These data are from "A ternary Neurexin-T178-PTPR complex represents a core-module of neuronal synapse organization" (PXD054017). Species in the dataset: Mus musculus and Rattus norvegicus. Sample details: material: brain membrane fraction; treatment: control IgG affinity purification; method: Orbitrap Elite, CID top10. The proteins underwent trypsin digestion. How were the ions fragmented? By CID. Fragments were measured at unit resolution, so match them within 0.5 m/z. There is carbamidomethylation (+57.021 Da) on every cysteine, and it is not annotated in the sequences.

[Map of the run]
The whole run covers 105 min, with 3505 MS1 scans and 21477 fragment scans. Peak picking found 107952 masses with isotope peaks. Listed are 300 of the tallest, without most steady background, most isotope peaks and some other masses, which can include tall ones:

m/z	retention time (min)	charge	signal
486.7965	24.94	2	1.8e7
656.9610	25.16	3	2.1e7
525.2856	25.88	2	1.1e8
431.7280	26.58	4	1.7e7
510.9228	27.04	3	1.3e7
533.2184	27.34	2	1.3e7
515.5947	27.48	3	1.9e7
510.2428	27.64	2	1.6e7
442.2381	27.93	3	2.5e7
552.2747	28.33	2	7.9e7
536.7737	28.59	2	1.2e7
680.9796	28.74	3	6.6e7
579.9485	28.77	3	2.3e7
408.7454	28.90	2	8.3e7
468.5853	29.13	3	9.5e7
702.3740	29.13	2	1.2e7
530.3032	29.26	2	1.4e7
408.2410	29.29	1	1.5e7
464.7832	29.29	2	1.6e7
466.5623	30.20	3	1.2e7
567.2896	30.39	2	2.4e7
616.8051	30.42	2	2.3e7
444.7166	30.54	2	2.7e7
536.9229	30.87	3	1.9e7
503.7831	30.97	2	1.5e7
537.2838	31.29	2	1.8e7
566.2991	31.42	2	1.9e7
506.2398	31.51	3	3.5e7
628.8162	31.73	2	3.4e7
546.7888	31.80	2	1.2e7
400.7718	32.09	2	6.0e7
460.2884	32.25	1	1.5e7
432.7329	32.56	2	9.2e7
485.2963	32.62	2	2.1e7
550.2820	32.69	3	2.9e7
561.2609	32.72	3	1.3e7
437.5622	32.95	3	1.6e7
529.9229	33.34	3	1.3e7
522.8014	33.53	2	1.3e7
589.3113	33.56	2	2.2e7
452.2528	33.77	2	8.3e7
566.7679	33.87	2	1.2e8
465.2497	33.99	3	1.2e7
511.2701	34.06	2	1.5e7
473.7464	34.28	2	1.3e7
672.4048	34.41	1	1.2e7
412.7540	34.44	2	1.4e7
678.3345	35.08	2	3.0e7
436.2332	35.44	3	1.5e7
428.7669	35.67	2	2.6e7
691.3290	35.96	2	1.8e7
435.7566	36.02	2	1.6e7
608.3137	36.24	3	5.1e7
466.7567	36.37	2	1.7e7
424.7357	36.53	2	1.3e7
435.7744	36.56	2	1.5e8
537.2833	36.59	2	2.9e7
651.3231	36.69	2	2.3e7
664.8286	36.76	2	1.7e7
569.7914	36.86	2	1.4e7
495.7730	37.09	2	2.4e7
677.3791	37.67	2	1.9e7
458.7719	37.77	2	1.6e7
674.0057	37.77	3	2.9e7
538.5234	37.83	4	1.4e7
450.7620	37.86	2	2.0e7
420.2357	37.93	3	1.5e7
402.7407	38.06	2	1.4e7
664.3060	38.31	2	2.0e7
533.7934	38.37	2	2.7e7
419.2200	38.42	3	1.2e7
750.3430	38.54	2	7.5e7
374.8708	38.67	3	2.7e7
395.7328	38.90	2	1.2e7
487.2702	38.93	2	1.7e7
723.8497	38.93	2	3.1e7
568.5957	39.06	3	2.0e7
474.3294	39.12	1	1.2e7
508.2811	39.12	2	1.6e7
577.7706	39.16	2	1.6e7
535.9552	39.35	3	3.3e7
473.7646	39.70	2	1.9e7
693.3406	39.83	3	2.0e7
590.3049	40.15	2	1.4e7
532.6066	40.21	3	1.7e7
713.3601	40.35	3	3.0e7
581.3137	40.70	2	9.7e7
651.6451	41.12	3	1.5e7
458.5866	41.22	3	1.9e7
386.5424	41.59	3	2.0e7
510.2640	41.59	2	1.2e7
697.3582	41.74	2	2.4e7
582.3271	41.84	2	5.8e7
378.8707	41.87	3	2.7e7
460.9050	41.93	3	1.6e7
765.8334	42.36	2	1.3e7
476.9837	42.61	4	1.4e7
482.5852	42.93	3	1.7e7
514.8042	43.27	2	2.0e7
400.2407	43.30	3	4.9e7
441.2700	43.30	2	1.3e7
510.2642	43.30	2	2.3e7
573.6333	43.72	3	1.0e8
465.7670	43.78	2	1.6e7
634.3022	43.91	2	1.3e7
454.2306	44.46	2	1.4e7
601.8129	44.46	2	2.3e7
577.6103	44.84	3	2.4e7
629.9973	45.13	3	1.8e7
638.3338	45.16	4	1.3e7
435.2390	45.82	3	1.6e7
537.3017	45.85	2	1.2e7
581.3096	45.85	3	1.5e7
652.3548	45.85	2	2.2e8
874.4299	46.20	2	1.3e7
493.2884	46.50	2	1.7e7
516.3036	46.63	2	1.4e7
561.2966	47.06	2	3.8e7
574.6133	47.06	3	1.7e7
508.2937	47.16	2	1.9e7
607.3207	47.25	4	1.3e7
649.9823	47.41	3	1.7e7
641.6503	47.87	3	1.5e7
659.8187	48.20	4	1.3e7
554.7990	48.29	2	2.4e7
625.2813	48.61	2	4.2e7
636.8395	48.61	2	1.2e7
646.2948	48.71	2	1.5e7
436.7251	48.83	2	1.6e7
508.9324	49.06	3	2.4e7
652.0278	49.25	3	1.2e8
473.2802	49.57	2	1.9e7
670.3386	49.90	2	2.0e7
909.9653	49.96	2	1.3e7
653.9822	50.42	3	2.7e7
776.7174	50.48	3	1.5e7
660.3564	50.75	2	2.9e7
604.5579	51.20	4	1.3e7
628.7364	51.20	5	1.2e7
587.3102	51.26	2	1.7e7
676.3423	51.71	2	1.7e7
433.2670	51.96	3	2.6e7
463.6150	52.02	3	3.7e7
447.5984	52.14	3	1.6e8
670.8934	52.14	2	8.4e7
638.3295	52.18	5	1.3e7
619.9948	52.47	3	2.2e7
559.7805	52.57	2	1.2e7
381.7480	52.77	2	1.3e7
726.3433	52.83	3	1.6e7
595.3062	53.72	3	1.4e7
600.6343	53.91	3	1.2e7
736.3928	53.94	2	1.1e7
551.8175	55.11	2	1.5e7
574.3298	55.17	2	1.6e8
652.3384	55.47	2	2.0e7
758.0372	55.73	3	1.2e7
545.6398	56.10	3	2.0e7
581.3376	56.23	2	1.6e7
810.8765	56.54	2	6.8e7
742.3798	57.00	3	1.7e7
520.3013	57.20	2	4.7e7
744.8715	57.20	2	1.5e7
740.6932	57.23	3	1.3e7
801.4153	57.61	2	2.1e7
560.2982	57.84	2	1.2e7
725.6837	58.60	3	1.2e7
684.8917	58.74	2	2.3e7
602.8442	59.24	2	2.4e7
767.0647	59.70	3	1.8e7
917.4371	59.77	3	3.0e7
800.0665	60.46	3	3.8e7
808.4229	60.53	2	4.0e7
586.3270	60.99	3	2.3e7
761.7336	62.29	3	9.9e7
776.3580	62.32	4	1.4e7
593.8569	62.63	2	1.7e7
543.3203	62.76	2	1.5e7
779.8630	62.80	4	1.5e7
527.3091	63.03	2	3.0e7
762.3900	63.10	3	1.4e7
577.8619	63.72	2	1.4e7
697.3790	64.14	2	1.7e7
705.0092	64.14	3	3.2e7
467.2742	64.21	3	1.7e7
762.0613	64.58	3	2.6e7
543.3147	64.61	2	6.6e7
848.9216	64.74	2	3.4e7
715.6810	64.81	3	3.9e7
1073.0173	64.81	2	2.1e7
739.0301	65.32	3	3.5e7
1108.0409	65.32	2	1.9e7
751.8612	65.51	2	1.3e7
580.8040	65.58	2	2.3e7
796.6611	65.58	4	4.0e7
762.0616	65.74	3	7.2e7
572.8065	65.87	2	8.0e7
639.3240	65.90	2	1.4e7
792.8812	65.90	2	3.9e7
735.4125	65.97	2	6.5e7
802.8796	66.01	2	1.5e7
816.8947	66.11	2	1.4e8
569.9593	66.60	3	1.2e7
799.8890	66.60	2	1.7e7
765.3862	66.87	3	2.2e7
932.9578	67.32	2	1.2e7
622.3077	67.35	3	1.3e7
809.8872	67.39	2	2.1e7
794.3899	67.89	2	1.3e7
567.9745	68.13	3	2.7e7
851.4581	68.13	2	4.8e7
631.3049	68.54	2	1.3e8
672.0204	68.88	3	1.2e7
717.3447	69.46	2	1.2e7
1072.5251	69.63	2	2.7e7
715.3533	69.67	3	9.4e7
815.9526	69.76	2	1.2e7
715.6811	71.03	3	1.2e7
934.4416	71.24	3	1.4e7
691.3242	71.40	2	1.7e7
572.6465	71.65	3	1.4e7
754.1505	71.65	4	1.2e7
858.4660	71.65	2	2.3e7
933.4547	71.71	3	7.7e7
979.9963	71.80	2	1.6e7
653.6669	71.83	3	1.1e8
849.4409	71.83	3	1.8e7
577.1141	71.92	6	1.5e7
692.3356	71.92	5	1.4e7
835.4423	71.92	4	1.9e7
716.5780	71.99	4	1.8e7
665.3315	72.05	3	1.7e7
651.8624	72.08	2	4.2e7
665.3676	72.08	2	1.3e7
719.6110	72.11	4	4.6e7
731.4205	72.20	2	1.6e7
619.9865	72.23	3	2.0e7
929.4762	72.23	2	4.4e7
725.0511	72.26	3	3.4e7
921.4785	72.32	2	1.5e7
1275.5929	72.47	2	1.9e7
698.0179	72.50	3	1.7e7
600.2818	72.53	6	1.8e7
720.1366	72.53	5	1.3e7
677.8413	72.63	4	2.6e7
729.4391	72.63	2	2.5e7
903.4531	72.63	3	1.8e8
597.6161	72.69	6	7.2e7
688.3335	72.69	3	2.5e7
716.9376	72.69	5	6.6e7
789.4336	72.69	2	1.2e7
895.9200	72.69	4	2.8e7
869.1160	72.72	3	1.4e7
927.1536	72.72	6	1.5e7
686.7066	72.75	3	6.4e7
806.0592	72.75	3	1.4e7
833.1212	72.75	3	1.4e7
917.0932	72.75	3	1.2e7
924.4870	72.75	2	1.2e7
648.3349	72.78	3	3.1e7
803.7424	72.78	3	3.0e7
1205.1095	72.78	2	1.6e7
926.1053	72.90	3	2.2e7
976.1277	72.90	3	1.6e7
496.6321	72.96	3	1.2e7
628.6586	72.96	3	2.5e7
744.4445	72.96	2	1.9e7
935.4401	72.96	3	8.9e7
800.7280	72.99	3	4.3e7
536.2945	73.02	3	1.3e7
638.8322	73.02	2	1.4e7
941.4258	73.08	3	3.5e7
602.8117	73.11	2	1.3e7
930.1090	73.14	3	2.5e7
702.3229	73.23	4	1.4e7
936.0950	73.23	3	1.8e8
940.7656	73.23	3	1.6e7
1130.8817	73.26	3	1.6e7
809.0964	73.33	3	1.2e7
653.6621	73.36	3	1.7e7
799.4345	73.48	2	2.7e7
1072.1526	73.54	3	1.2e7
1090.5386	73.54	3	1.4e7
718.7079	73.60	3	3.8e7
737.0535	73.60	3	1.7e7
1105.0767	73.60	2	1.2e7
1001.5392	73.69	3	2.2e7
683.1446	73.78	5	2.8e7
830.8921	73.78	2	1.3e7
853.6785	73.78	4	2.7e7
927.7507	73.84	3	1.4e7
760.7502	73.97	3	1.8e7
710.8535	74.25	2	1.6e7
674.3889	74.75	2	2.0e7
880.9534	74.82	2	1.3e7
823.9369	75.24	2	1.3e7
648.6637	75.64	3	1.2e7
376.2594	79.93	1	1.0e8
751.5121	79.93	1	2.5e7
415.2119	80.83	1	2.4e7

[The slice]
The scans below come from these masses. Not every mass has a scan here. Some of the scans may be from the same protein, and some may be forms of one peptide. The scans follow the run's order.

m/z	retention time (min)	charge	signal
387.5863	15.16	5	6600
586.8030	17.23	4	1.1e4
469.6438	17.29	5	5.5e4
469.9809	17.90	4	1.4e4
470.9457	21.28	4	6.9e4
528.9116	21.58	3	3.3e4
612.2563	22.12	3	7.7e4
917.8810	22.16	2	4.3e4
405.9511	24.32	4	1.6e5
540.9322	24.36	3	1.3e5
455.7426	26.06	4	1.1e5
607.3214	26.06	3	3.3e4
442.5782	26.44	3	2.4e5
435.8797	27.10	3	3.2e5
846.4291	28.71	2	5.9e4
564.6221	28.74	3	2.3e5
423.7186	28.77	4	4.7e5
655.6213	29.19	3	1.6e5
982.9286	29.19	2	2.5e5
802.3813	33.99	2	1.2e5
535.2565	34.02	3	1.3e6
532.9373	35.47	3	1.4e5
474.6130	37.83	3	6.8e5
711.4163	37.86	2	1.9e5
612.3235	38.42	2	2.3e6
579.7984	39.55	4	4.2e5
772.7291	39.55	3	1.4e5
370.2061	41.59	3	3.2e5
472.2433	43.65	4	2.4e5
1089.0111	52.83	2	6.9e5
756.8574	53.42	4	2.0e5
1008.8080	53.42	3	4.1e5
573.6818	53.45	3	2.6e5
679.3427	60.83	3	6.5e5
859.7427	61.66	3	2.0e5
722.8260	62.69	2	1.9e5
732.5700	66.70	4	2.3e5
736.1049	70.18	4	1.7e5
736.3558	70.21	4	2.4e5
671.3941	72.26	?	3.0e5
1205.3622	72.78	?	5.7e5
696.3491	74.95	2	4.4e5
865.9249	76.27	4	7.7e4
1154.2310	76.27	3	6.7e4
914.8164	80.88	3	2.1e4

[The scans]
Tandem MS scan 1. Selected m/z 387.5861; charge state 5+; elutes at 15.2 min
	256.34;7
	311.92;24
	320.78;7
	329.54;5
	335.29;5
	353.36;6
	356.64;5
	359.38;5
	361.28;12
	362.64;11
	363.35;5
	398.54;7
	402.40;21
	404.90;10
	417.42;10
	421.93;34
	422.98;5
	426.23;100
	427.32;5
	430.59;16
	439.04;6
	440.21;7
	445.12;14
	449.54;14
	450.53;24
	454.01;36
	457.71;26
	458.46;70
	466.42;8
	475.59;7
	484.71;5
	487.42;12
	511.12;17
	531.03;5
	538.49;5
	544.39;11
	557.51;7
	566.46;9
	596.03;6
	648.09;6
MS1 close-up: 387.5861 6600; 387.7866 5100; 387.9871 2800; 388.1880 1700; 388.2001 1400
Proposed peptide: SQQLQHHGSQYEAQHR - confident
Protein: Suppressor of tumorigenicity 7 protein (St7, Q99M96, Mus musculus)
Fragment annotation:
- y2+, 311.92
- y6++, 402.40
- y10+++, 404.90
- b8++, 458.46
- y4+, 511.12
- b10++, 566.46

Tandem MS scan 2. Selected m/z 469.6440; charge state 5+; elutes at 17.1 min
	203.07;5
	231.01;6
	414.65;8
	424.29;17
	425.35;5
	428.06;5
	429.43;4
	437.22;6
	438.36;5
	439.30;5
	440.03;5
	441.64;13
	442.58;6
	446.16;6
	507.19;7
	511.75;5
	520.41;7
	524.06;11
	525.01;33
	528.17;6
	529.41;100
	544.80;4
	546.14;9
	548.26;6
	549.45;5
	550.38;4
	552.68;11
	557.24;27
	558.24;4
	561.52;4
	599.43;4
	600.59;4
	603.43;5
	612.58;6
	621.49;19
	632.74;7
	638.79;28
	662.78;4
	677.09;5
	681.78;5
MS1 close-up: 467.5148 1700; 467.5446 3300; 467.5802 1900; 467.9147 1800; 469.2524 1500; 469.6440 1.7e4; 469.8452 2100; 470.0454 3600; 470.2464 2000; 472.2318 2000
Proposed peptide: TEAEDTKAKEPSKPTETEKPK - probable
Protein: Neurofilament heavy polypeptide (Nefh, P19246, Mus musculus)
Fragment annotation:
- a2+, 203.07
- b2+, 231.01
- y11+++ or b8-H2O++, 414.65
- y14+++, 524.06
- b5-H2O+, 528.17
- y9++, 529.41
- b5+, 546.14
- b10++, 552.68
- y11++, 621.49
- y17+++, 638.79

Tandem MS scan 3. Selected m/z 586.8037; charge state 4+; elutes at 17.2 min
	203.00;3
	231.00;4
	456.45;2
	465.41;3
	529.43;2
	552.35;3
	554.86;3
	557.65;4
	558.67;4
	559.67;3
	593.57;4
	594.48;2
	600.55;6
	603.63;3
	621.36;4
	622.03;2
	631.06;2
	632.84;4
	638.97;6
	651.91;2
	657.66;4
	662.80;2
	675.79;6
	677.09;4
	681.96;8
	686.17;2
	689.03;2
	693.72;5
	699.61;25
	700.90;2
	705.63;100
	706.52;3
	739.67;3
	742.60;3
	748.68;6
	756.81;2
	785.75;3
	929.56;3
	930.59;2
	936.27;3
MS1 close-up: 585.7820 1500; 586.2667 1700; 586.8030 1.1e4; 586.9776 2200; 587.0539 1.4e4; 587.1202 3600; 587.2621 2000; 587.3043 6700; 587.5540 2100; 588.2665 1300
Same neutral mass as scan 2, in a different charge state and at about the same time. Recurring here: that scan's b2+, b10++ and y11++.
Proposed peptide: TEAEDTKAKEPSKPTETEKPK - confident
Protein: Neurofilament heavy polypeptide (Nefh, P19246, Mus musculus)
Fragment annotation:
- b2+, 231.00
- y8++, 465.41
- b10++, 552.35
- y11++, 621.36
- y18+++, 681.96
- b13-H2O++ or y19-H2O+++, 699.61
- y19+++, 705.63
- y14++, 785.75
- y8+, 929.56
- y8+ isotope, 930.59

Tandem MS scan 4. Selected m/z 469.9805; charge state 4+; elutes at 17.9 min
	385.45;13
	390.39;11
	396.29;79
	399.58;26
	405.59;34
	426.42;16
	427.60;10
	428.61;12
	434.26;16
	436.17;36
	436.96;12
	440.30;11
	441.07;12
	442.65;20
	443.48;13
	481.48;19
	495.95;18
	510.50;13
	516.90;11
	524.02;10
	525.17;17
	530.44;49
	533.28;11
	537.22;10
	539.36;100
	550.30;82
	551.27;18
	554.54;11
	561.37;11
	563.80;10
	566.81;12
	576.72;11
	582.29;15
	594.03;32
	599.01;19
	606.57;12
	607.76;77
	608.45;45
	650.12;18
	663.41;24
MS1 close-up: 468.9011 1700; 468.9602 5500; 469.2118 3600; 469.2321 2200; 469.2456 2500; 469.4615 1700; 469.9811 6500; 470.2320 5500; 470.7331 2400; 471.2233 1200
Proposed peptide: RSGRPSEYGSHLNSSSR - confident
Protein: Leucine rich repeat (in FLII) interacting protein 1 (Lrrfip1, A0A087WSF5, Mus musculus)
Fragment annotation:
- y4+, 436.17
- b9++, 495.95
- y5+, 550.30
- y5+ isotope, 551.27
- y10++ or b5+, 554.54
- b11++, 607.76
- y6+, 663.41

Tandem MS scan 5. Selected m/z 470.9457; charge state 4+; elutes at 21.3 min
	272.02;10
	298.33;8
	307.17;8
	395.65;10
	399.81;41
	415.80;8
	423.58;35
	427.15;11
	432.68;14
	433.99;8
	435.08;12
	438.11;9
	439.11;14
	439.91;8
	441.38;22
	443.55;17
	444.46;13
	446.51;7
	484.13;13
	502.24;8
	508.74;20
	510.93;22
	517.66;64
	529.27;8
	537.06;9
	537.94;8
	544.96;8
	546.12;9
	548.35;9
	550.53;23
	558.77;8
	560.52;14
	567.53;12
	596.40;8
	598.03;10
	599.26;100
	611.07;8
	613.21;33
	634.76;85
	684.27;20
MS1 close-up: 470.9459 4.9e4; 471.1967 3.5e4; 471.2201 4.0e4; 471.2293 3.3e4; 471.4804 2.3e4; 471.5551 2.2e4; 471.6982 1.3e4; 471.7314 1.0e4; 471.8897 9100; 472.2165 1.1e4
Proposed peptide: TCTHLAEETCMDQER - possible
Protein: Prospero homeobox protein 2 (Prox2, Q8BII1, Mus musculus), if the peptide is right
Fragment annotation:
- b5++, 307.17
- y4-H2O+, 529.27
- y9++, 599.26
- b5+, 613.21
- y10++, 634.76
- b6+, 684.27

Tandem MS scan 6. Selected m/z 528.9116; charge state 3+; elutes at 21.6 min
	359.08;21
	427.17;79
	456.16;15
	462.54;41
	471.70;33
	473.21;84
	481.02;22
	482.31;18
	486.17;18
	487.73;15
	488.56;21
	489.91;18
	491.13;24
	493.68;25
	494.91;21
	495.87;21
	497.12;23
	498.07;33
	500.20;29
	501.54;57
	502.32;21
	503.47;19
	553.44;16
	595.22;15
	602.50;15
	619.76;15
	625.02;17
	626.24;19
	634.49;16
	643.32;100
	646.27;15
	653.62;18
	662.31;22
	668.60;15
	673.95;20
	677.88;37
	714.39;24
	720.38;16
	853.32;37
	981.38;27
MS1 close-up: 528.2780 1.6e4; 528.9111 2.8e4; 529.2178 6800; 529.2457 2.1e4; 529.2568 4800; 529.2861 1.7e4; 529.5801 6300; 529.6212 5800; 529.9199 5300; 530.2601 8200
Proposed peptide: ETSACHNAAGLNSPR - confident
Protein: A-kinase anchor protein SPHKAP (Sphkap, Q6NSW3, Mus musculus)
Fragment annotation:
- y3+, 359.08
- b8-H2O++, 427.17
- y4-NH3+, 456.16
- b9++, 471.70
- y4+, 473.21
- y14+++, 486.17
- b10++, 500.20
- y12++, 634.49
- y6+, 643.32
- y13++, 677.88
- y7+, 714.39
- b10-H2O+, 981.38

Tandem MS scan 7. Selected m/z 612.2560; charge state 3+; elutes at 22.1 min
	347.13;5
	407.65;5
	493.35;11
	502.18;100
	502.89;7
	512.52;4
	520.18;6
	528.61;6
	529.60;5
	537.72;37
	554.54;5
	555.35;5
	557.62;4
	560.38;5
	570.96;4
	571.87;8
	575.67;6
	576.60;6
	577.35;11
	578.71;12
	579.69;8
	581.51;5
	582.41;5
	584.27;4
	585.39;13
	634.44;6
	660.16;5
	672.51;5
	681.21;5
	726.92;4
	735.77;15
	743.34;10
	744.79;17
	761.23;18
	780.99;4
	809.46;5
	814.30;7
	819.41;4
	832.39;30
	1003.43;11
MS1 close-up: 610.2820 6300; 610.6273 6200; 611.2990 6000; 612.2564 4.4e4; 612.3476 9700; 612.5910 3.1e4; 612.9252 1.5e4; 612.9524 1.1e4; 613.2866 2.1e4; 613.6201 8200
Proposed peptide: GCEPDTTAPSGQNESER - confident
Protein: Voltage-dependent R-type calcium channel subunit alpha-1E (Cacna1e, Q61290, Mus musculus)
Fragment annotation:
- b3+, 347.13
- b8-H2O++, 407.65
- y9-H2O++, 493.35
- y9++, 502.18
- y4+, 520.18
- b6+, 660.16
- y14-H2O++, 735.77
- b7-H2O+, 743.34
- y14++, 744.79
- b7+, 761.23
- y15++, 809.46
- b8-H2O+, 814.30
- y7+, 819.41
- b8+, 832.39
- y9+, 1003.43

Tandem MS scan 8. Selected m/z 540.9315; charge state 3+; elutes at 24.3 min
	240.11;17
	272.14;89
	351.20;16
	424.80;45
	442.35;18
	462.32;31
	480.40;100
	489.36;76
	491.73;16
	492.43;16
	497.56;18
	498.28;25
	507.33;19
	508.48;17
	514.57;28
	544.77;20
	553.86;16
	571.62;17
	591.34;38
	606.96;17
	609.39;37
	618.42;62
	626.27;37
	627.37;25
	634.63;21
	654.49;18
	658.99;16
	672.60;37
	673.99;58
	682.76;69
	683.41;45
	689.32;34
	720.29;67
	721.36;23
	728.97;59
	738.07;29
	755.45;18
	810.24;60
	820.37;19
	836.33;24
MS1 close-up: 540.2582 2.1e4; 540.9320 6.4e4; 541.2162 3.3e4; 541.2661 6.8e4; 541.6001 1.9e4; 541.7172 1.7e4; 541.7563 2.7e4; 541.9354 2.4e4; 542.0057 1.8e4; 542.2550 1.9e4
Proposed peptide: QKEEEEKEEAMLK - confident
Protein: Regulating synaptic membrane exocytosis protein 1 (Rims1, Q99NE5, Mus musculus)
Fragment annotation:
- b2-NH3+, 240.11
- y7++, 424.80
- b7-H2O++, 442.35
- y4+, 462.32
- y8++, 489.36
- b12+++ or y12-H2O+++, 492.43
- b4-NH3+ or y12+++, 498.28
- y9++, 553.86
- y5+, 591.34
- b10-H2O++, 606.96
- y10++, 618.42
- b5-H2O+, 626.27
- y11++, 682.76
- y6+, 720.29
- y6+ isotope, 721.36
- b12++ or y12-H2O++, 738.07

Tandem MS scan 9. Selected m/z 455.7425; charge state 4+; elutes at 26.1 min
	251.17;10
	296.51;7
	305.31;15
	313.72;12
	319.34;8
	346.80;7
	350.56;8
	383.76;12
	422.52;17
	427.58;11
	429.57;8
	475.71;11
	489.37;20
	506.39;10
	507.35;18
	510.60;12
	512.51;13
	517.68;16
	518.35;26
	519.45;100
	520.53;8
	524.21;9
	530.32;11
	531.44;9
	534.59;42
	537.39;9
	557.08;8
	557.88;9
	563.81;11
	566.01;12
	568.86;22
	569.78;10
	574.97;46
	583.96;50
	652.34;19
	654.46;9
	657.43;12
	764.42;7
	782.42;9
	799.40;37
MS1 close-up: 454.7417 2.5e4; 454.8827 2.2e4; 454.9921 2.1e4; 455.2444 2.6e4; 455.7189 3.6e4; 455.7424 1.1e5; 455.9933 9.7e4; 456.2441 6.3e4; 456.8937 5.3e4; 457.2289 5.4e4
Proposed peptide: LHQQFESYKEQVRK - confident
Protein: Regulating synaptic membrane exocytosis protein 1 (Rims1, Q99NE5, Mus musculus)
Fragment annotation:
- b2+, 251.17
- y8+++, 346.80
- b4-H2O+, 489.37
- b4+, 507.35
- b8++, 517.68
- y8++, 519.45
- y12+++, 524.21
- y4+, 530.32
- y9-H2O++, 574.97
- y9++, 583.96
- b5+, 654.46
- y10++, 657.43

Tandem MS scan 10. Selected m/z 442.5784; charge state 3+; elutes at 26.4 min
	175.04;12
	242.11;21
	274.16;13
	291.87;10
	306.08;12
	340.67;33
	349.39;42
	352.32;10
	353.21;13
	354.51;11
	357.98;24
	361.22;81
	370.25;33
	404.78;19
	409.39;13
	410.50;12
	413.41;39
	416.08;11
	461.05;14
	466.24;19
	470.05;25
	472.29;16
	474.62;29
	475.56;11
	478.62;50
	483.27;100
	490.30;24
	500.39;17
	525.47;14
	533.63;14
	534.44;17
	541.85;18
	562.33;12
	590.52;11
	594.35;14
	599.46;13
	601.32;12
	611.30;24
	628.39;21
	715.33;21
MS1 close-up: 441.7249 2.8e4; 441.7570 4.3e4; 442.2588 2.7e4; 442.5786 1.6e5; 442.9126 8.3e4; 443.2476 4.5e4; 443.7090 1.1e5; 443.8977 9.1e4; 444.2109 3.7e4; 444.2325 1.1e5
Proposed peptide: KLQLQN[-17.0265]QESVR - possible; else KLQLQNQ[-17.0265]ESVR - unlikely
Protein: SRC kinase signaling inhibitor 1 (Srcin1, Q9QXY2, Rattus norvegicus), if the peptide is right
Fragment annotation, taking the likeliest candidate:
- y1+, 175.04
- b2+ or b4++, 242.11
- y2+, 274.16
- b3-NH3+, 353.21
- y3+, 361.22
- b3+, 370.25
- y4-H2O+, 472.29
- y8++, 478.62
- b8++ or b4+, 483.27
- y4+, 490.30
- y10++, 599.46
- y5-NH3+, 601.32
- b5+, 611.30
- y6+, 715.33

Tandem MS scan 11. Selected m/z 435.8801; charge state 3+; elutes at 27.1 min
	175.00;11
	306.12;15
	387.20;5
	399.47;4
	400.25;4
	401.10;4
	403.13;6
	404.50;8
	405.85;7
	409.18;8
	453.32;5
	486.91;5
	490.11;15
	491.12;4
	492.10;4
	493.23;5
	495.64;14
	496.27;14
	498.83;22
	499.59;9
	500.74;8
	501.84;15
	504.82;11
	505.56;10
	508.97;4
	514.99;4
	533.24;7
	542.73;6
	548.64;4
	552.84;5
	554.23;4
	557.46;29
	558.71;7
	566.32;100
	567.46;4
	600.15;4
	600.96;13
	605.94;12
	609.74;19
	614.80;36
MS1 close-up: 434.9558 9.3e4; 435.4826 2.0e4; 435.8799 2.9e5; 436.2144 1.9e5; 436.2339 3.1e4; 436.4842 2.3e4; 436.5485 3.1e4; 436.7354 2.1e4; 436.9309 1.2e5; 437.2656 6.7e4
Proposed peptide: SSERPDTNLMR - confident
Protein: Regulating synaptic membrane exocytosis 2 (Rims2, D9HP81, Mus musculus)
Fragment annotation:
- b2+ or y1+, 175.00
- y2+, 306.12
- b7++, 387.20
- y8++, 501.84
- y4+, 533.24
- b10-H2O++ or y9-H2O++, 557.46
- y9++ or b10++, 566.32
- y10-H2O++, 600.96
- y10++, 609.74

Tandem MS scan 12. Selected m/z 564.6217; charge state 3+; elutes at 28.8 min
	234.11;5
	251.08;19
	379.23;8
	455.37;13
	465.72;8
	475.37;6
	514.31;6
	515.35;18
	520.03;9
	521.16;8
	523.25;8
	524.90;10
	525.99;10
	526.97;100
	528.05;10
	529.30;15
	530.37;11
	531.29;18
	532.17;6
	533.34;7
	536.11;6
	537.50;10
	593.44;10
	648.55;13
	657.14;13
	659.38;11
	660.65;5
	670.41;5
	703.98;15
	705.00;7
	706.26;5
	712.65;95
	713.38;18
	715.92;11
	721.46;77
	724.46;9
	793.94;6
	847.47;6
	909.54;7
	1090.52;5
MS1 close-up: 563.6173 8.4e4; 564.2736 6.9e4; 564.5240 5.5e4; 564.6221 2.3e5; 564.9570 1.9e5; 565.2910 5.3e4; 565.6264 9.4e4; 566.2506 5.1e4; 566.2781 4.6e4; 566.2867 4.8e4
Against scan 9, this peptide measures about 128.10 Da lighter. Recurring here: that scan's b2+. Shifted by that mass, divided by the ion's charge: scan 9's b4+ to 379.23 (b3+ here), y8++ to 455.37 (y7++ here), y9++ to 520.03 (y8++ here), y10++ to 593.44 (y9++ here).
Proposed peptide: LHQQFESYKEQVR - confident
Protein: Regulating synaptic membrane exocytosis protein 1 (Rims1, Q99NE5, Mus musculus)
Fragment annotation:
- b2+, 251.08
- b3+, 379.23
- y7++, 455.37
- y4-NH3+, 514.31
- y8++, 520.03
- y12+++, 526.97
- y4+, 531.29
- y4+ isotope, 532.17
- y9++, 593.44
- y10-H2O++, 648.55
- y10++, 657.14
- y5+, 659.38
- y11-H2O++, 712.65
- y11++, 721.46
- y7+, 909.54

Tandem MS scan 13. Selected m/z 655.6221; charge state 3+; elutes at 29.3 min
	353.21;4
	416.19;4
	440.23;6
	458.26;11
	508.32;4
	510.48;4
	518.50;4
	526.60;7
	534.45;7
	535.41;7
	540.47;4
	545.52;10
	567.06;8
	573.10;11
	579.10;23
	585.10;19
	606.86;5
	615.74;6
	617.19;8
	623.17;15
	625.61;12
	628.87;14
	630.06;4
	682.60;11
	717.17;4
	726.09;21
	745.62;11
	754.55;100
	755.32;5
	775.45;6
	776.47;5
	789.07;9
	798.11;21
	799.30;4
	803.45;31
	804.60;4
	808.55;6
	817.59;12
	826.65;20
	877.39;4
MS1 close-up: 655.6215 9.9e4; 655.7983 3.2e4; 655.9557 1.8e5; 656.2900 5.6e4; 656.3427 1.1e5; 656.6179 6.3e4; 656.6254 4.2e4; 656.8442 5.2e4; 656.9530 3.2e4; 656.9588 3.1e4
Proposed peptide: [-17.0265]-QTTGSGSSQELDHEQYSK - probable
Protein: Regulating synaptic membrane exocytosis protein 1 (Rims1, Q99NE5, Mus musculus)
Fragment annotation:
- b4-H2O+, 353.21
- b5-H2O+, 440.23
- b5+, 458.26
- y4-NH3+, 508.32
- y16+++ or b7-NH3+, 585.10
- y11++, 682.60
- y12++, 726.09
- y13++, 754.55
- y14-H2O++, 789.07
- y14++, 798.11
- y15-H2O++ or b9+, 817.59
- y15++, 826.65

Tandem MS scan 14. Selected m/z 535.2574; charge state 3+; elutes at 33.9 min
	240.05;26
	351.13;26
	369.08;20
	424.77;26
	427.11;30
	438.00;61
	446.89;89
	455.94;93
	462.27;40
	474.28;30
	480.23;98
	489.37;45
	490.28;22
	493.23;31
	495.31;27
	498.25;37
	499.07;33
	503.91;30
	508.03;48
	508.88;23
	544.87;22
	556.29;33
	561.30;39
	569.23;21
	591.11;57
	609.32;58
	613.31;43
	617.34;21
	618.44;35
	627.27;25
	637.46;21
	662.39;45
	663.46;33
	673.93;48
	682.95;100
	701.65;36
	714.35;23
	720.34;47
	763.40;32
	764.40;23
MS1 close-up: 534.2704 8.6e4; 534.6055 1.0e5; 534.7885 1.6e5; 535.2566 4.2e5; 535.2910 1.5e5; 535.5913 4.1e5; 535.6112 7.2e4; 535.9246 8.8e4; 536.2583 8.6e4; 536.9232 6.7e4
Relative to scan 8, this peptide measures about 17.02 Da lighter. Recurring here: scan 8's y4+, y5+, y6+, y7++, y8++, y10++ and y11++.
Proposed peptide: [-17.0265]-QKEEEEKEEAMLK - confident
Protein: Regulating synaptic membrane exocytosis protein 1 (Rims1, Q99NE5, Mus musculus)
Fragment annotation:
- b2+, 240.05
- b3-H2O+, 351.13
- b3+, 369.08
- y7++, 424.77
- y4+, 462.27
- y8++, 489.37
- b4+, 498.25
- y9-H2O++, 544.87
- y5+, 591.11
- y10++, 618.44
- b5+, 627.27
- y11++, 682.95
- y6+, 720.34

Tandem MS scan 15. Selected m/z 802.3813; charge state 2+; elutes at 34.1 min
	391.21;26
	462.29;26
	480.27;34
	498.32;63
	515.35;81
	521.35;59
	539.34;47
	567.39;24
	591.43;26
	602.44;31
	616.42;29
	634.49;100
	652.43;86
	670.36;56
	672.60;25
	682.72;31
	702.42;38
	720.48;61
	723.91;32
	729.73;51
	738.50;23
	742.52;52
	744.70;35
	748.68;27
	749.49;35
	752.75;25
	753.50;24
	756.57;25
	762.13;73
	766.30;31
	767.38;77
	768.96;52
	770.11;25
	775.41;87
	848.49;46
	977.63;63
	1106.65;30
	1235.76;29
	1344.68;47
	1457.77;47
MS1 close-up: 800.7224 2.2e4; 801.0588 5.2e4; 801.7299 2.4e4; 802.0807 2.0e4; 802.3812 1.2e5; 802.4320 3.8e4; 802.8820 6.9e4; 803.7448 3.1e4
Same neutral mass as scan 14, at another charge and at about the same time. Recurring here: scan 14's b4+, y4+, y5+ and y6+.
Proposed peptide: [-17.0265]-QKEEEEKEEAMLK - confident
Protein: Regulating synaptic membrane exocytosis protein 1 (Rims1, Q99NE5, Mus musculus)
Fragment annotation:
- y3+, 391.21
- y4+, 462.29
- b4-H2O+, 480.27
- b4+, 498.32
- y5+, 591.43
- y6+, 720.48
- b6+, 756.57
- y7+, 848.49
- y8+, 977.63
- y9+, 1106.65
- y10+, 1235.76
- b11+, 1344.68
- b12+, 1457.77

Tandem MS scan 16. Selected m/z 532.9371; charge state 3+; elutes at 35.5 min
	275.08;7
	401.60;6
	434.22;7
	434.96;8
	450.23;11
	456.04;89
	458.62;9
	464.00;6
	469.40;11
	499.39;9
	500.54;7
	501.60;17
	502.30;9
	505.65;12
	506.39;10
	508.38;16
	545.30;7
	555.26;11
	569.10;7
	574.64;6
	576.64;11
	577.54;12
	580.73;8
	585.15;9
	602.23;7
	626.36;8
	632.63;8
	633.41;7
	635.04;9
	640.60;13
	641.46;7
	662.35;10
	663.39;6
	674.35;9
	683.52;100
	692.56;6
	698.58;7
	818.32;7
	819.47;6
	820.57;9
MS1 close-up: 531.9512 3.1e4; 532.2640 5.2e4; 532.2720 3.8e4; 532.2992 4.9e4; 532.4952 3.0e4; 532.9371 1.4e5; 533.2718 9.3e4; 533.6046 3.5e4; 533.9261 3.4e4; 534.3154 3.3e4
Proposed peptide: CAPPEPPSGPVPHVR - probable
Protein: Apical junction component 1 homolog (Ajm1, A2AJA9, Mus musculus)
Fragment annotation:
- y13+++, 456.04
- y4+, 508.38
- b11++, 545.30
- b5+, 555.26
- y11-H2O++, 577.54
- y12++, 635.04
- b13++, 662.35
- y13++, 683.52
- b8-H2O+, 818.32

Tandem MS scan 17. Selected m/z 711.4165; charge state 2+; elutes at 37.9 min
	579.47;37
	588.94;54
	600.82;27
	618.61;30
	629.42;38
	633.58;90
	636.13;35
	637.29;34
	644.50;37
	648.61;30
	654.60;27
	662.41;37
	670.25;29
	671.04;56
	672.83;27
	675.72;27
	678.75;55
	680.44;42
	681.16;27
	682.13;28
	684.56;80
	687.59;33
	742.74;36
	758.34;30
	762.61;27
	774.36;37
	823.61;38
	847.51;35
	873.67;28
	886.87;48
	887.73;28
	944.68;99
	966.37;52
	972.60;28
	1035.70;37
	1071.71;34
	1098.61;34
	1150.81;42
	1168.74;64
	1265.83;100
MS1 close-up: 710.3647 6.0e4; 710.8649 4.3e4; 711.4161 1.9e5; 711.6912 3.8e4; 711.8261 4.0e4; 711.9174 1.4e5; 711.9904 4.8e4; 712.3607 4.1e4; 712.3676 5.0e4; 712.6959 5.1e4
Proposed peptide: RPPVVVNLSTSPR - confident
Protein: Apical junction component 1 homolog (Ajm1, A2AJA9, Mus musculus)
Fragment annotation:
- y12++, 633.58
- b6+, 648.61
- b7+, 762.61
- y7+, 774.36
- y8+, 873.67
- b9-H2O+, 944.68
- y9+, 972.60
- y10+, 1071.71
- b11+, 1150.81
- y11+, 1168.74
- y12+, 1265.83

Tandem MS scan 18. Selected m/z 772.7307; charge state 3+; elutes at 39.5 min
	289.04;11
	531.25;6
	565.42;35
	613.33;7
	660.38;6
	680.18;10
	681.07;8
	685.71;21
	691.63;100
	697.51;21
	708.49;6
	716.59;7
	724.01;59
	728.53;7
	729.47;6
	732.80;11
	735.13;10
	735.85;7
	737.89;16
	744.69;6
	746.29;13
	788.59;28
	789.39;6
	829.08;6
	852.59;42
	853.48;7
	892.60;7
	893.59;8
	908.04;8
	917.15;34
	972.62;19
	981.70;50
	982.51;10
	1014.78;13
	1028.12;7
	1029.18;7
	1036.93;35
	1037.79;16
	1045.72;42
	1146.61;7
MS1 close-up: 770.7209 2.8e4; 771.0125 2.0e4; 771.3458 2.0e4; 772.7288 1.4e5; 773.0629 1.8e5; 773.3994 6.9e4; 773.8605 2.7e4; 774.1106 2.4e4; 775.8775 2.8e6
Proposed peptide: LIQEEKESTELRAEEIENR - confident
Protein: Liprin-alpha-2 (Ppfia2, Q8BSS9, Mus musculus)
Fragment annotation:
- y2+, 289.04
- y4+, 531.25
- y9++, 565.42
- b5+, 613.33
- y5+, 660.38
- y11++, 680.18
- y17+++, 697.51
- y12++, 724.01
- y18+++, 735.13
- y13++, 788.59
- b14++, 829.08
- y14++, 852.59
- b15++, 893.59
- y15-H2O++, 908.04
- y15++, 917.15
- y16-H2O++, 972.62
- y16++, 981.70
- b17++, 1014.78
- y17++, 1045.72

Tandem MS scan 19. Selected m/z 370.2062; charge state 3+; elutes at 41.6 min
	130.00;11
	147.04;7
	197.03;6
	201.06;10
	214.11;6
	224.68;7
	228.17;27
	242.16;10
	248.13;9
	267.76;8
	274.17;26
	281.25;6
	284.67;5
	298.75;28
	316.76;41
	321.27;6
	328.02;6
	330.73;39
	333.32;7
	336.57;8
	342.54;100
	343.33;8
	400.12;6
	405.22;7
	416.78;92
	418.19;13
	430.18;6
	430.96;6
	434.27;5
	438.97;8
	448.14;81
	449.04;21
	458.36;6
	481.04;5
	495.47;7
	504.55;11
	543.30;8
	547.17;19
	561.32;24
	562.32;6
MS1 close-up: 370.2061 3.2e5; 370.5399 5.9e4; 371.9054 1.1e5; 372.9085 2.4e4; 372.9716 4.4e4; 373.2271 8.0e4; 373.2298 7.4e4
Proposed peptide: GRWM[+15.9949]LSLTK via the M+1 peak - probable
Fragment annotation:
- y1-NH3+, 130.00
- y1+, 147.04
- b2-NH3+, 197.03
- b3++, 201.06
- b2+, 214.11
- y4++, 224.68
- y2+, 248.13
- b4++, 274.17
- y5++, 281.25
- b5++, 330.73
- b3+, 400.12
- y4+ or y7++, 448.14
- b4+, 547.17
- y5+, 561.32
- y5+ isotope, 562.32

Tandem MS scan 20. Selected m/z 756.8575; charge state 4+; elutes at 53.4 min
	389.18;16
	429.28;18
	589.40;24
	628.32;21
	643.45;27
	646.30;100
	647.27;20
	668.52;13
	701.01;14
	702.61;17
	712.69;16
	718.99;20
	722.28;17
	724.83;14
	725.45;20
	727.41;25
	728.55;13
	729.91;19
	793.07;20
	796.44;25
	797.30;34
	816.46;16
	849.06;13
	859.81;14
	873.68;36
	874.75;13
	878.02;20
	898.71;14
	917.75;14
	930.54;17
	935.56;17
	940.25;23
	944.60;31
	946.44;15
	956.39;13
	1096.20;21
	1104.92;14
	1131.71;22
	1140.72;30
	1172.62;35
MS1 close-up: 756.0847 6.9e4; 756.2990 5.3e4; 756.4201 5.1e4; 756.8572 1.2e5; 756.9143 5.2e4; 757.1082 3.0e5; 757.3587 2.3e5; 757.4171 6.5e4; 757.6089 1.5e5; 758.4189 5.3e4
Proposed peptide: STSVSGEIYTLEHNDGSQSDTAVGTVGAGGK - probable
Protein: Regulating synaptic membrane exocytosis protein 1 (Rims1, Q99NE5, Mus musculus)
Fragment annotation:
- y5+, 389.18
- y7+, 589.40
- y8-H2O+, 628.32
- y8+, 646.30
- y8+ isotope, 647.27
- y9-H2O+, 727.41
- y9-H2O+ isotope, 728.55
- y10+, 816.46
- y29+++, 946.44
- b21-H2O++, 1096.20
- b21++, 1104.92
- b22-H2O++, 1131.71
- b22++, 1140.72

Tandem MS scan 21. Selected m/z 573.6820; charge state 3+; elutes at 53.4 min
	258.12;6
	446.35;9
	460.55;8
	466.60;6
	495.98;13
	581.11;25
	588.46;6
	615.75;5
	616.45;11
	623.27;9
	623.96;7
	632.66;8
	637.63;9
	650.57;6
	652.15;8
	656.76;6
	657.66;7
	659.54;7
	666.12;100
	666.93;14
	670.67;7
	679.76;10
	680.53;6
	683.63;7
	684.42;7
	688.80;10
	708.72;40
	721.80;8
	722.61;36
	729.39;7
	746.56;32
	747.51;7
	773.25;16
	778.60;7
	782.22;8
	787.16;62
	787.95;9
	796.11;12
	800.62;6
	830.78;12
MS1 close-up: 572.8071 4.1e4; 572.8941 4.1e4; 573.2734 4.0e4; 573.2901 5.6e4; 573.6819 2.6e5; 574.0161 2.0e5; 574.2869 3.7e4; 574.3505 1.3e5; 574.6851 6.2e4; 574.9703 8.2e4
Proposed peptide: RPRPIEGLALGLGLEK - confident
Protein: Voltage-dependent R-type calcium channel subunit alpha-1E (Cacna1e, Q61290, Mus musculus)
Fragment annotation:
- y2-H2O+, 258.12
- y4+, 446.35
- b8++, 460.55
- b9++, 495.98
- b11++, 581.11
- y6+, 616.45
- b12++, 637.63
- b13++, 666.12
- b14++, 722.61
- y7+, 729.39
- y15++, 782.22
- b15++, 787.16
- y8+, 800.62

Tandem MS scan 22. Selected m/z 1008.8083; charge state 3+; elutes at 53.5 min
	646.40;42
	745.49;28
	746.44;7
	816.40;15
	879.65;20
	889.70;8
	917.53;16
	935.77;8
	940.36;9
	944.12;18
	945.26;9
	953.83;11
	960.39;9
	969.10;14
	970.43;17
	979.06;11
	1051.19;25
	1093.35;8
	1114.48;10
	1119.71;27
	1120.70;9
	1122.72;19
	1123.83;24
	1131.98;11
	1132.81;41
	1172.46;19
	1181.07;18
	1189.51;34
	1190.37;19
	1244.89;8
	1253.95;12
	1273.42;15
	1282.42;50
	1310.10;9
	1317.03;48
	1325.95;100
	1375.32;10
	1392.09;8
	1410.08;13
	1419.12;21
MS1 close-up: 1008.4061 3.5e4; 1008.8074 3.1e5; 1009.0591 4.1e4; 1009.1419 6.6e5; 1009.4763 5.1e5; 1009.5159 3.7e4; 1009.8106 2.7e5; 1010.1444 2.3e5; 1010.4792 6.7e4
Proposed peptide: STSVSGEIYTLEHNDGSQSDTAVGTVGAGGK - confident
Protein: Regulating synaptic membrane exocytosis protein 1 (Rims1, Q99NE5, Mus musculus)
Fragment annotation:
- y8+, 646.40
- y9+, 745.49
- y9+ isotope, 746.44
- y10+, 816.40
- y19++, 879.65
- b17++, 889.70
- y11+, 917.53
- y20++, 944.12
- b18++, 953.83
- y22++, 1051.19
- y13+, 1119.71
- y13+ isotope, 1120.70
- y23++, 1132.81
- y24++, 1189.51
- y25-H2O++, 1244.89
- y25++, 1253.95
- y26++, 1282.42
- y27++, 1325.95
- y28++, 1375.32
- y29++, 1419.12

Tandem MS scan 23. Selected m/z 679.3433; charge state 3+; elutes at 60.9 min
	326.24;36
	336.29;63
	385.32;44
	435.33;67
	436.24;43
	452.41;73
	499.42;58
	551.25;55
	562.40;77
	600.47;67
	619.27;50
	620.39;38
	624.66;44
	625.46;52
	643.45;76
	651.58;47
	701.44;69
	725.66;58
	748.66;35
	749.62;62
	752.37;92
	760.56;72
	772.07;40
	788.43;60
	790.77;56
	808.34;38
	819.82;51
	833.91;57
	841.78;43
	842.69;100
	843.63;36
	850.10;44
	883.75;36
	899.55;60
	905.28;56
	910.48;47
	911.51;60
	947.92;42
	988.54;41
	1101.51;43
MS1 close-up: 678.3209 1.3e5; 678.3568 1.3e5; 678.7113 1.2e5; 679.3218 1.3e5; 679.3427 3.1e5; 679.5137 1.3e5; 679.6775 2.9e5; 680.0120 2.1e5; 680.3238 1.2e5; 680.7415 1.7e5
Proposed peptide: AMVPHSSMFIFSTTNPIR - confident
Protein: Voltage-dependent R-type calcium channel subunit alpha-1E (Cacna1e, Q61290, Mus musculus)
Fragment annotation:
- y3+, 385.32
- y4+, 499.42
- b10++, 551.25
- y5+, 600.47
- y6+, 701.44
- y7+, 788.43
- y14++, 819.82
- b9+, 988.54
- b10+, 1101.51

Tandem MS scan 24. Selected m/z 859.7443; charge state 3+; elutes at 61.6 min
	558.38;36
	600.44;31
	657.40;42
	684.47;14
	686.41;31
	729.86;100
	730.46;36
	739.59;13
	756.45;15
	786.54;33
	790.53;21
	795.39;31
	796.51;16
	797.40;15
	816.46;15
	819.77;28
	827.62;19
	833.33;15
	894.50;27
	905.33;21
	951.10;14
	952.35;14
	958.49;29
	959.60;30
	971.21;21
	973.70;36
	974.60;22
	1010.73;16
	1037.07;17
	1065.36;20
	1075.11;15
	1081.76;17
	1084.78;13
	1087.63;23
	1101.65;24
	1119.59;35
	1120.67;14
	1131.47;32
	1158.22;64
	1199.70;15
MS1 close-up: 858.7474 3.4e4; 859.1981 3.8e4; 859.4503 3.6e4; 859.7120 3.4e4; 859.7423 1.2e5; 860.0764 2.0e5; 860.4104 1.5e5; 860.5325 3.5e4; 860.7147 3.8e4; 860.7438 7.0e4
Proposed peptide: GAASSTDSLDTLSN[+0.9840]GPEGCVVAAVAAR - probable
Protein: Neurofilament heavy polypeptide (Nefh, P19246, Mus musculus)
Fragment annotation:
- y6+, 558.38
- y12++, 600.44
- y7+, 657.40
- y14++, 686.41
- y15++, 729.86
- y8-NH3+, 739.59
- y8+, 756.45
- y16++, 786.54
- b9+, 790.53
- y18++, 894.50
- b10+, 905.33
- y19++, 951.10
- y10+, 973.70
- y10+ isotope, 974.60
- b21++, 1010.73
- b22-H2O++, 1037.07
- b23++, 1081.76
- b12-H2O+, 1101.65
- b12+, 1119.59
- b12+ isotope, 1120.67
- b24++, 1131.47
- y12+, 1199.70

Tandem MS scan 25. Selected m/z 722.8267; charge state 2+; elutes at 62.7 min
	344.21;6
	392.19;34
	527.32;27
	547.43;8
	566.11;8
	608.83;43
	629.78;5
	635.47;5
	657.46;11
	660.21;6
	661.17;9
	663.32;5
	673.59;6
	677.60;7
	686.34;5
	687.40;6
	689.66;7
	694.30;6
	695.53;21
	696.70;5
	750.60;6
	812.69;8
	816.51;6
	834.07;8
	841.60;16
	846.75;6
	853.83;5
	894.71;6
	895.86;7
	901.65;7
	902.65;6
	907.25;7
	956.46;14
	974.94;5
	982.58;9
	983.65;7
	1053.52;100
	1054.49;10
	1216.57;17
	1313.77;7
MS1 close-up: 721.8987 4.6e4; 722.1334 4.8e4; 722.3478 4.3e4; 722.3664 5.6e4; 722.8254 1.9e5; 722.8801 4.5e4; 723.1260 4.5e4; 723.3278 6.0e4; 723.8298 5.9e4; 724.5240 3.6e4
Proposed peptide: MPYPDMYQMLR - confident
Protein: Voltage-dependent P/Q-type calcium channel subunit alpha (Cacna1a, A0A8I5ZPG4, Rattus norvegicus)
Fragment annotation:
- b3+, 392.19
- y8++, 527.32
- y4+, 547.43
- y9++, 608.83
- y10++, 657.46
- y6+, 841.60
- y7+, 956.46
- y8+, 1053.52
- y8+ isotope, 1054.49
- y9+, 1216.57
- y10+, 1313.77

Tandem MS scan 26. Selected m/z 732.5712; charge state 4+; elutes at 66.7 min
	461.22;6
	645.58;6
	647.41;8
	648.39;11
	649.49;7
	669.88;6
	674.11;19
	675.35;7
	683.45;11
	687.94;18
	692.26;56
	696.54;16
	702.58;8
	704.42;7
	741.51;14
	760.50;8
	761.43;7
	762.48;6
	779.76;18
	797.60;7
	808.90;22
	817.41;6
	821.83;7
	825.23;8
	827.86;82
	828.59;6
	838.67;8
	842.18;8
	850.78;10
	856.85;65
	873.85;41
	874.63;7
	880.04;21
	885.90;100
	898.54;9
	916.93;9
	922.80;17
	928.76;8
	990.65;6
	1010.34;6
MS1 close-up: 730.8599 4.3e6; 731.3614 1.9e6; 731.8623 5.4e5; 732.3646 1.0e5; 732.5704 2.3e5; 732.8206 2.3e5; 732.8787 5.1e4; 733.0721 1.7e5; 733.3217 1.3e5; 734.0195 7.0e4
Proposed peptide: GSQSSGSDSDSHFEQLMVNMLDERDR - confident
Protein: Liprin-alpha-2 (Ppfia2, Q8BSS9, Mus musculus)
Fragment annotation:
- y16+++, 674.11
- y11++ or b14-NH3++, 696.54
- y18+++, 741.51
- y19+++, 779.76
- y20+++, 808.90
- y13++ or b16++, 825.23
- y21+++, 827.86
- y22+++, 856.85
- y23+++, 885.90
- y14++, 898.54
- y24+++, 928.76
- y16++, 1010.34

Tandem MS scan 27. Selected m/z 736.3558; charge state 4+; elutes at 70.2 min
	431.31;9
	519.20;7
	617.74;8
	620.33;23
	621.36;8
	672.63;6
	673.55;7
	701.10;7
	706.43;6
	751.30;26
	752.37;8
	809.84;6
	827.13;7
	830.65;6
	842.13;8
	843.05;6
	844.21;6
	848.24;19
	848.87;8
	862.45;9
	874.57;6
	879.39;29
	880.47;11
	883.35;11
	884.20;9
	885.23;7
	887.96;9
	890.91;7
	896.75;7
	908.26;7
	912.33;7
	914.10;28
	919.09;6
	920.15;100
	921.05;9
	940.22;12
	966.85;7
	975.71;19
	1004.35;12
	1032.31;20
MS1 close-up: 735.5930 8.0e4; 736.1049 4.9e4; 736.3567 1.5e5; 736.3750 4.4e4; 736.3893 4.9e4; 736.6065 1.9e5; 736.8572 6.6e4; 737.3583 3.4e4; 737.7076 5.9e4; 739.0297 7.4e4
Proposed peptide: ALSQDDQDDIHLKLEDIIQMTDCPK via the M+1 peak - probable
Protein: Ras-specific guanine nucleotide-releasing factor 2 (Rasgrf2, P70392, Mus musculus)
Fragment annotation:
- y4+, 519.20
- y5+, 620.33
- y5+ isotope, 621.36
- y6+, 751.30
- y6+ isotope, 752.37
- y21+++, 848.24
- y7-NH3+, 862.45
- y7+, 879.39
- y7+ isotope, 880.47
- b16++, 919.09
- y23+++, 920.15
- b17++, 975.71
- b18++, 1032.31

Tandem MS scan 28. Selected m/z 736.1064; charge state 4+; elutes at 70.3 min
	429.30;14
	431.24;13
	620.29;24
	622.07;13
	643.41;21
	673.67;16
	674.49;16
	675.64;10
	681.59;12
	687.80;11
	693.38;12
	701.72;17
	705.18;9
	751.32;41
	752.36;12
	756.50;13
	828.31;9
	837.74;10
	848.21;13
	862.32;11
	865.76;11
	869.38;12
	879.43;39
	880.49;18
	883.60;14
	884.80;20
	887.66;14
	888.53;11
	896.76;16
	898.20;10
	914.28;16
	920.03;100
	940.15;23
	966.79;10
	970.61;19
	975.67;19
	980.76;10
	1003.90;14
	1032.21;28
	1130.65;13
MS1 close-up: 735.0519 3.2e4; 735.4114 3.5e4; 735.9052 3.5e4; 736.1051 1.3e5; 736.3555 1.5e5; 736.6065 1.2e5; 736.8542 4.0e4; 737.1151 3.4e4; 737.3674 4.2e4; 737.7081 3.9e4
Proposed peptide: ALSQDDQDDIHLKLEDIIQMTDCPK - probable
Protein: Ras-specific guanine nucleotide-releasing factor 2 (Rasgrf2, P70392, Mus musculus)
Fragment annotation:
- y5+, 620.29
- y6+, 751.32
- y6+ isotope, 752.36
- y7-NH3+, 862.32
- y7+, 879.43
- y7+ isotope, 880.49
- y23+++, 920.03
- b17++, 975.67
- b18++, 1032.21

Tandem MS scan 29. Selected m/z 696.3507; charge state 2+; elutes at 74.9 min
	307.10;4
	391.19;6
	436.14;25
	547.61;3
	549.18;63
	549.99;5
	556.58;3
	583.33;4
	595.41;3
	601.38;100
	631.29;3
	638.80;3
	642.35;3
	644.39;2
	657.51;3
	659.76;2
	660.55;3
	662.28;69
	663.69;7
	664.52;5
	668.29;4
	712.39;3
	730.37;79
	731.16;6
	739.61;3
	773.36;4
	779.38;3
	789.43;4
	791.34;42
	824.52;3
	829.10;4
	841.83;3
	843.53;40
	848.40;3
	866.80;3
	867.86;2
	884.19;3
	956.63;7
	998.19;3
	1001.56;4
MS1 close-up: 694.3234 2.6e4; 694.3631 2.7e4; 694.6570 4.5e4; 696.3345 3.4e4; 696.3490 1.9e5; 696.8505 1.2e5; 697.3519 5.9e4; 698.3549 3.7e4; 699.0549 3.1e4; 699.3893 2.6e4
Proposed peptide: unknown

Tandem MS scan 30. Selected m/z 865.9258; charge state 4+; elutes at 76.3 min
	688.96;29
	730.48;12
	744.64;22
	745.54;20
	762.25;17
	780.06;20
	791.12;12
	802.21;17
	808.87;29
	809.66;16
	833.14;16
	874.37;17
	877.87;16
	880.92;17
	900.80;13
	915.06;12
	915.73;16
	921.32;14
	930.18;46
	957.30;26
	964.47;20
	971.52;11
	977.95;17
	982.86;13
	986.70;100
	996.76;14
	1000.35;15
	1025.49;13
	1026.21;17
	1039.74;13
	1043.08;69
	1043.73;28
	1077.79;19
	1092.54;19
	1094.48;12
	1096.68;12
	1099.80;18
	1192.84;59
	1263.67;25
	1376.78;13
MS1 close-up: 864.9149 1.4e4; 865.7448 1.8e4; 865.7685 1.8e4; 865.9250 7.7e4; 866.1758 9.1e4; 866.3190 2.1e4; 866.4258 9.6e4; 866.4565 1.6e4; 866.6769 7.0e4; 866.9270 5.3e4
Proposed peptide: VQDEESEFLGEILIELETALLDDEPHWYK - probable
Protein: Regulating synaptic membrane exocytosis protein 1 (Rims1, Q99NE5, Mus musculus)
Fragment annotation:
- y5+, 730.48
- y12++, 744.64
- b14++, 802.21
- y15++, 930.18
- b8+, 964.47
- y16++, 986.70
- y17++, 1043.08
- y18++, 1099.80
- y20++, 1192.84
- b11+, 1263.67
- b12+, 1376.78

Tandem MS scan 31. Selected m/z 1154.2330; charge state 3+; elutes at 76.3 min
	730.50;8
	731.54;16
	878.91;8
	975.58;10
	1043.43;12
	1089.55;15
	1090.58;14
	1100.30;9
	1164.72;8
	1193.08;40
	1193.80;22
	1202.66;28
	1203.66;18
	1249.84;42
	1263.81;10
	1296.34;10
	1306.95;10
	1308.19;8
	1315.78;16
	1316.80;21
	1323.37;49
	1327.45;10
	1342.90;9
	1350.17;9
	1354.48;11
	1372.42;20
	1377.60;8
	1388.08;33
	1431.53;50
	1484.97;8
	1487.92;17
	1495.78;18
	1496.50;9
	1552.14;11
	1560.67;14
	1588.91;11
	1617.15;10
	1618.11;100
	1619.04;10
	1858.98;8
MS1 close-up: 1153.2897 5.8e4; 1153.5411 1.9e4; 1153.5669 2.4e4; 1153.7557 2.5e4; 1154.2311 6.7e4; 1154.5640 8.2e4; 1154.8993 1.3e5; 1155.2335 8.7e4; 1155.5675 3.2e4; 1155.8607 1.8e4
The same neutral mass as scan 30, in a different charge state and at about the same time. Recurring here: that scan's b11+, y5+, y17++ and y20++.
Proposed peptide: VQDEESEFLGEILIELETALLDDEPHWYK - probable
Protein: Regulating synaptic membrane exocytosis protein 1 (Rims1, Q99NE5, Mus musculus)
Fragment annotation:
- y5+, 730.50
- y17++, 1043.43
- y8+, 1089.55
- y20++, 1193.08
- y9+, 1202.66
- y9+ isotope, 1203.66
- b11+, 1263.81
- y10+, 1315.78
- y12+, 1487.92
- y15+, 1858.98

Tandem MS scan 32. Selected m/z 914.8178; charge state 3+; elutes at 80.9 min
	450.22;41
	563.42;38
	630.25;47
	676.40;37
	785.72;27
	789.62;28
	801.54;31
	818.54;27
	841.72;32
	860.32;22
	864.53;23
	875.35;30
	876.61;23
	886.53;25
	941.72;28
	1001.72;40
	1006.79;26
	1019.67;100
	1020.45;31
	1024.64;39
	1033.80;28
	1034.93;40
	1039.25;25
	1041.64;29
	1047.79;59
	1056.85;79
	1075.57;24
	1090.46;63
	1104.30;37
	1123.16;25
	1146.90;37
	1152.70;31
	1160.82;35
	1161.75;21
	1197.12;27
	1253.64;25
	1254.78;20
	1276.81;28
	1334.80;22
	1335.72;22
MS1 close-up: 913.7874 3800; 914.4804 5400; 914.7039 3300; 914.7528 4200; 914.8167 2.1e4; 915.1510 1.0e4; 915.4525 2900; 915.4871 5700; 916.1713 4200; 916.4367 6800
Proposed peptide: DTWNIFDFITVIGSITEIILTDSK via the M+1 peak - probable
Protein: Voltage-dependent R-type calcium channel subunit alpha-1E (Cacna1e, Q61290, Mus musculus)
Fragment annotation:
- y4+, 450.22
- y5+, 563.42
- b5+, 630.25
- y6+, 676.40
- y7+, 789.62
- a7+, 864.53
- y9+, 1019.67
- b18-H2O++, 1024.64
- b18++, 1033.80
- y19++, 1056.85
- b19++, 1090.46
- b20++, 1146.90
- b9+, 1152.70
- b21++, 1197.12
- b10+, 1253.64
- y12+, 1276.81
- b11-H2O+, 1334.80
- b11-H2O+ isotope, 1335.72

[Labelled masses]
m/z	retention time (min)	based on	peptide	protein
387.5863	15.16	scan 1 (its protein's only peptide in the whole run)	SQQLQHHGSQYEAQHR	St7 (rests on one peptide)
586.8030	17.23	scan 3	TEAEDTKAKEPSKPTETEKPK	Nefh
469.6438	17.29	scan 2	TEAEDTKAKEPSKPTETEKPK	Nefh
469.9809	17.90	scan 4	RSGRPSEYGSHLNSSSR	Lrrfip1
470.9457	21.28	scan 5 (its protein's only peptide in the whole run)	TCTHLAEETCMDQER (uncertain)	Prox2, if the peptide is right (rests on one peptide)
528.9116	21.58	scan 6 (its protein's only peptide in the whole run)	ETSACHNAAGLNSPR	Sphkap (rests on one peptide)
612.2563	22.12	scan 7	GCEPDTTAPSGQNESER	Cacna1e
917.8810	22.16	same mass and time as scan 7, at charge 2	GCEPDTTAPSGQNESER	Cacna1e
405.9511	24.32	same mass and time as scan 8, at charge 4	QKEEEEKEEAMLK	Rims1
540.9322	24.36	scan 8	QKEEEEKEEAMLK	Rims1
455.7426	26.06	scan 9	LHQQFESYKEQVRK	Rims1
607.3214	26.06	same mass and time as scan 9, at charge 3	LHQQFESYKEQVRK	Rims1
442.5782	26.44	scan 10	KLQLQN[-17.0265]QESVR (uncertain)	Srcin1, if the peptide is right
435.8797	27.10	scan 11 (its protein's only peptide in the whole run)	SSERPDTNLMR	Rims2 (rests on one peptide)
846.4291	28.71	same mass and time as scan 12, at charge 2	LHQQFESYKEQVR	Rims1
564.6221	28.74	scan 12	LHQQFESYKEQVR	Rims1
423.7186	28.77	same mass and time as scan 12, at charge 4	LHQQFESYKEQVR	Rims1
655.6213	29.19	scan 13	[-17.0265]-QTTGSGSSQELDHEQYSK	Rims1
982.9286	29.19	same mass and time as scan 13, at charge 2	[-17.0265]-QTTGSGSSQELDHEQYSK	Rims1
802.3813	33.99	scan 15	[-17.0265]-QKEEEEKEEAMLK	Rims1
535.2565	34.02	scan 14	[-17.0265]-QKEEEEKEEAMLK	Rims1
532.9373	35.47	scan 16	CAPPEPPSGPVPHVR	Ajm1
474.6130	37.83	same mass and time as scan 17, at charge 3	RPPVVVNLSTSPR	Ajm1
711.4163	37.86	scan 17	RPPVVVNLSTSPR	Ajm1
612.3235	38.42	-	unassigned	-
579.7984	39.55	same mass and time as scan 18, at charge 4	LIQEEKESTELRAEEIENR	Ppfia2
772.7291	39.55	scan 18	LIQEEKESTELRAEEIENR	Ppfia2
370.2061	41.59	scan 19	GRWM[+15.9949]LSLTK via the M+1 peak	-
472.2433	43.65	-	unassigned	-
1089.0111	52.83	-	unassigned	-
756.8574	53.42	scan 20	STSVSGEIYTLEHNDGSQSDTAVGTVGAGGK	Rims1
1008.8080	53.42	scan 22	STSVSGEIYTLEHNDGSQSDTAVGTVGAGGK	Rims1
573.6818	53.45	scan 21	RPRPIEGLALGLGLEK	Cacna1e
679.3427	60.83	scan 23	AMVPHSSMFIFSTTNPIR	Cacna1e
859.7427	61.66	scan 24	GAASSTDSLDTLSN[+0.9840]GPEGCVVAAVAAR	Nefh
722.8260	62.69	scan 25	MPYPDMYQMLR	Cacna1a
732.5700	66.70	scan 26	GSQSSGSDSDSHFEQLMVNMLDERDR	Ppfia2
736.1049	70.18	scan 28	ALSQDDQDDIHLKLEDIIQMTDCPK	Rasgrf2
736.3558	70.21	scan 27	ALSQDDQDDIHLKLEDIIQMTDCPK via the M+1 peak	Rasgrf2
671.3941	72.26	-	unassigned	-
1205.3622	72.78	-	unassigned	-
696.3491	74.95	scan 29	unassigned	-
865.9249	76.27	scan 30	VQDEESEFLGEILIELETALLDDEPHWYK	Rims1
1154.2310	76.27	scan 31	VQDEESEFLGEILIELETALLDDEPHWYK	Rims1
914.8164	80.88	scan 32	DTWNIFDFITVIGSITEIILTDSK via the M+1 peak	Cacna1e

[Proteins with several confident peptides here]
- Scans 2, 3 and 24: 2 peptides of Neurofilament heavy polypeptide (Nefh, P19246, Mus musculus). These scans cover residues 67-93 and 990-1010 of its 1090 residues.
- Scans 7, 21, 23 and 32: 4 peptides of Voltage-dependent R-type calcium channel subunit alpha-1E (Cacna1e, Q61290, Mus musculus). These scans cover residues 830-845, 1129-1146, 1543-1566 and 1680-1696 of its 2272 residues.
- Scans 8, 9, 12, 13, 14, 15, 20, 22, 30 and 31: 6 peptides of Regulating synaptic membrane exocytosis protein 1 (Rims1, Q99NE5, Mus musculus). These scans cover residues 43-55, 107-120, 673-701, 1075-1092 and 1169-1199 of its 1463 residues.
- Scans 16 and 17: 2 peptides of Apical junction component 1 homolog (Ajm1, A2AJA9, Mus musculus). These scans cover residues 171-185 and 489-501 of its 974 residues.
- Scans 18 and 26: 2 peptides of Liprin-alpha-2 (Ppfia2, Q8BSS9, Mus musculus). These scans cover residues 19-44 and 666-684 of its 1257 residues.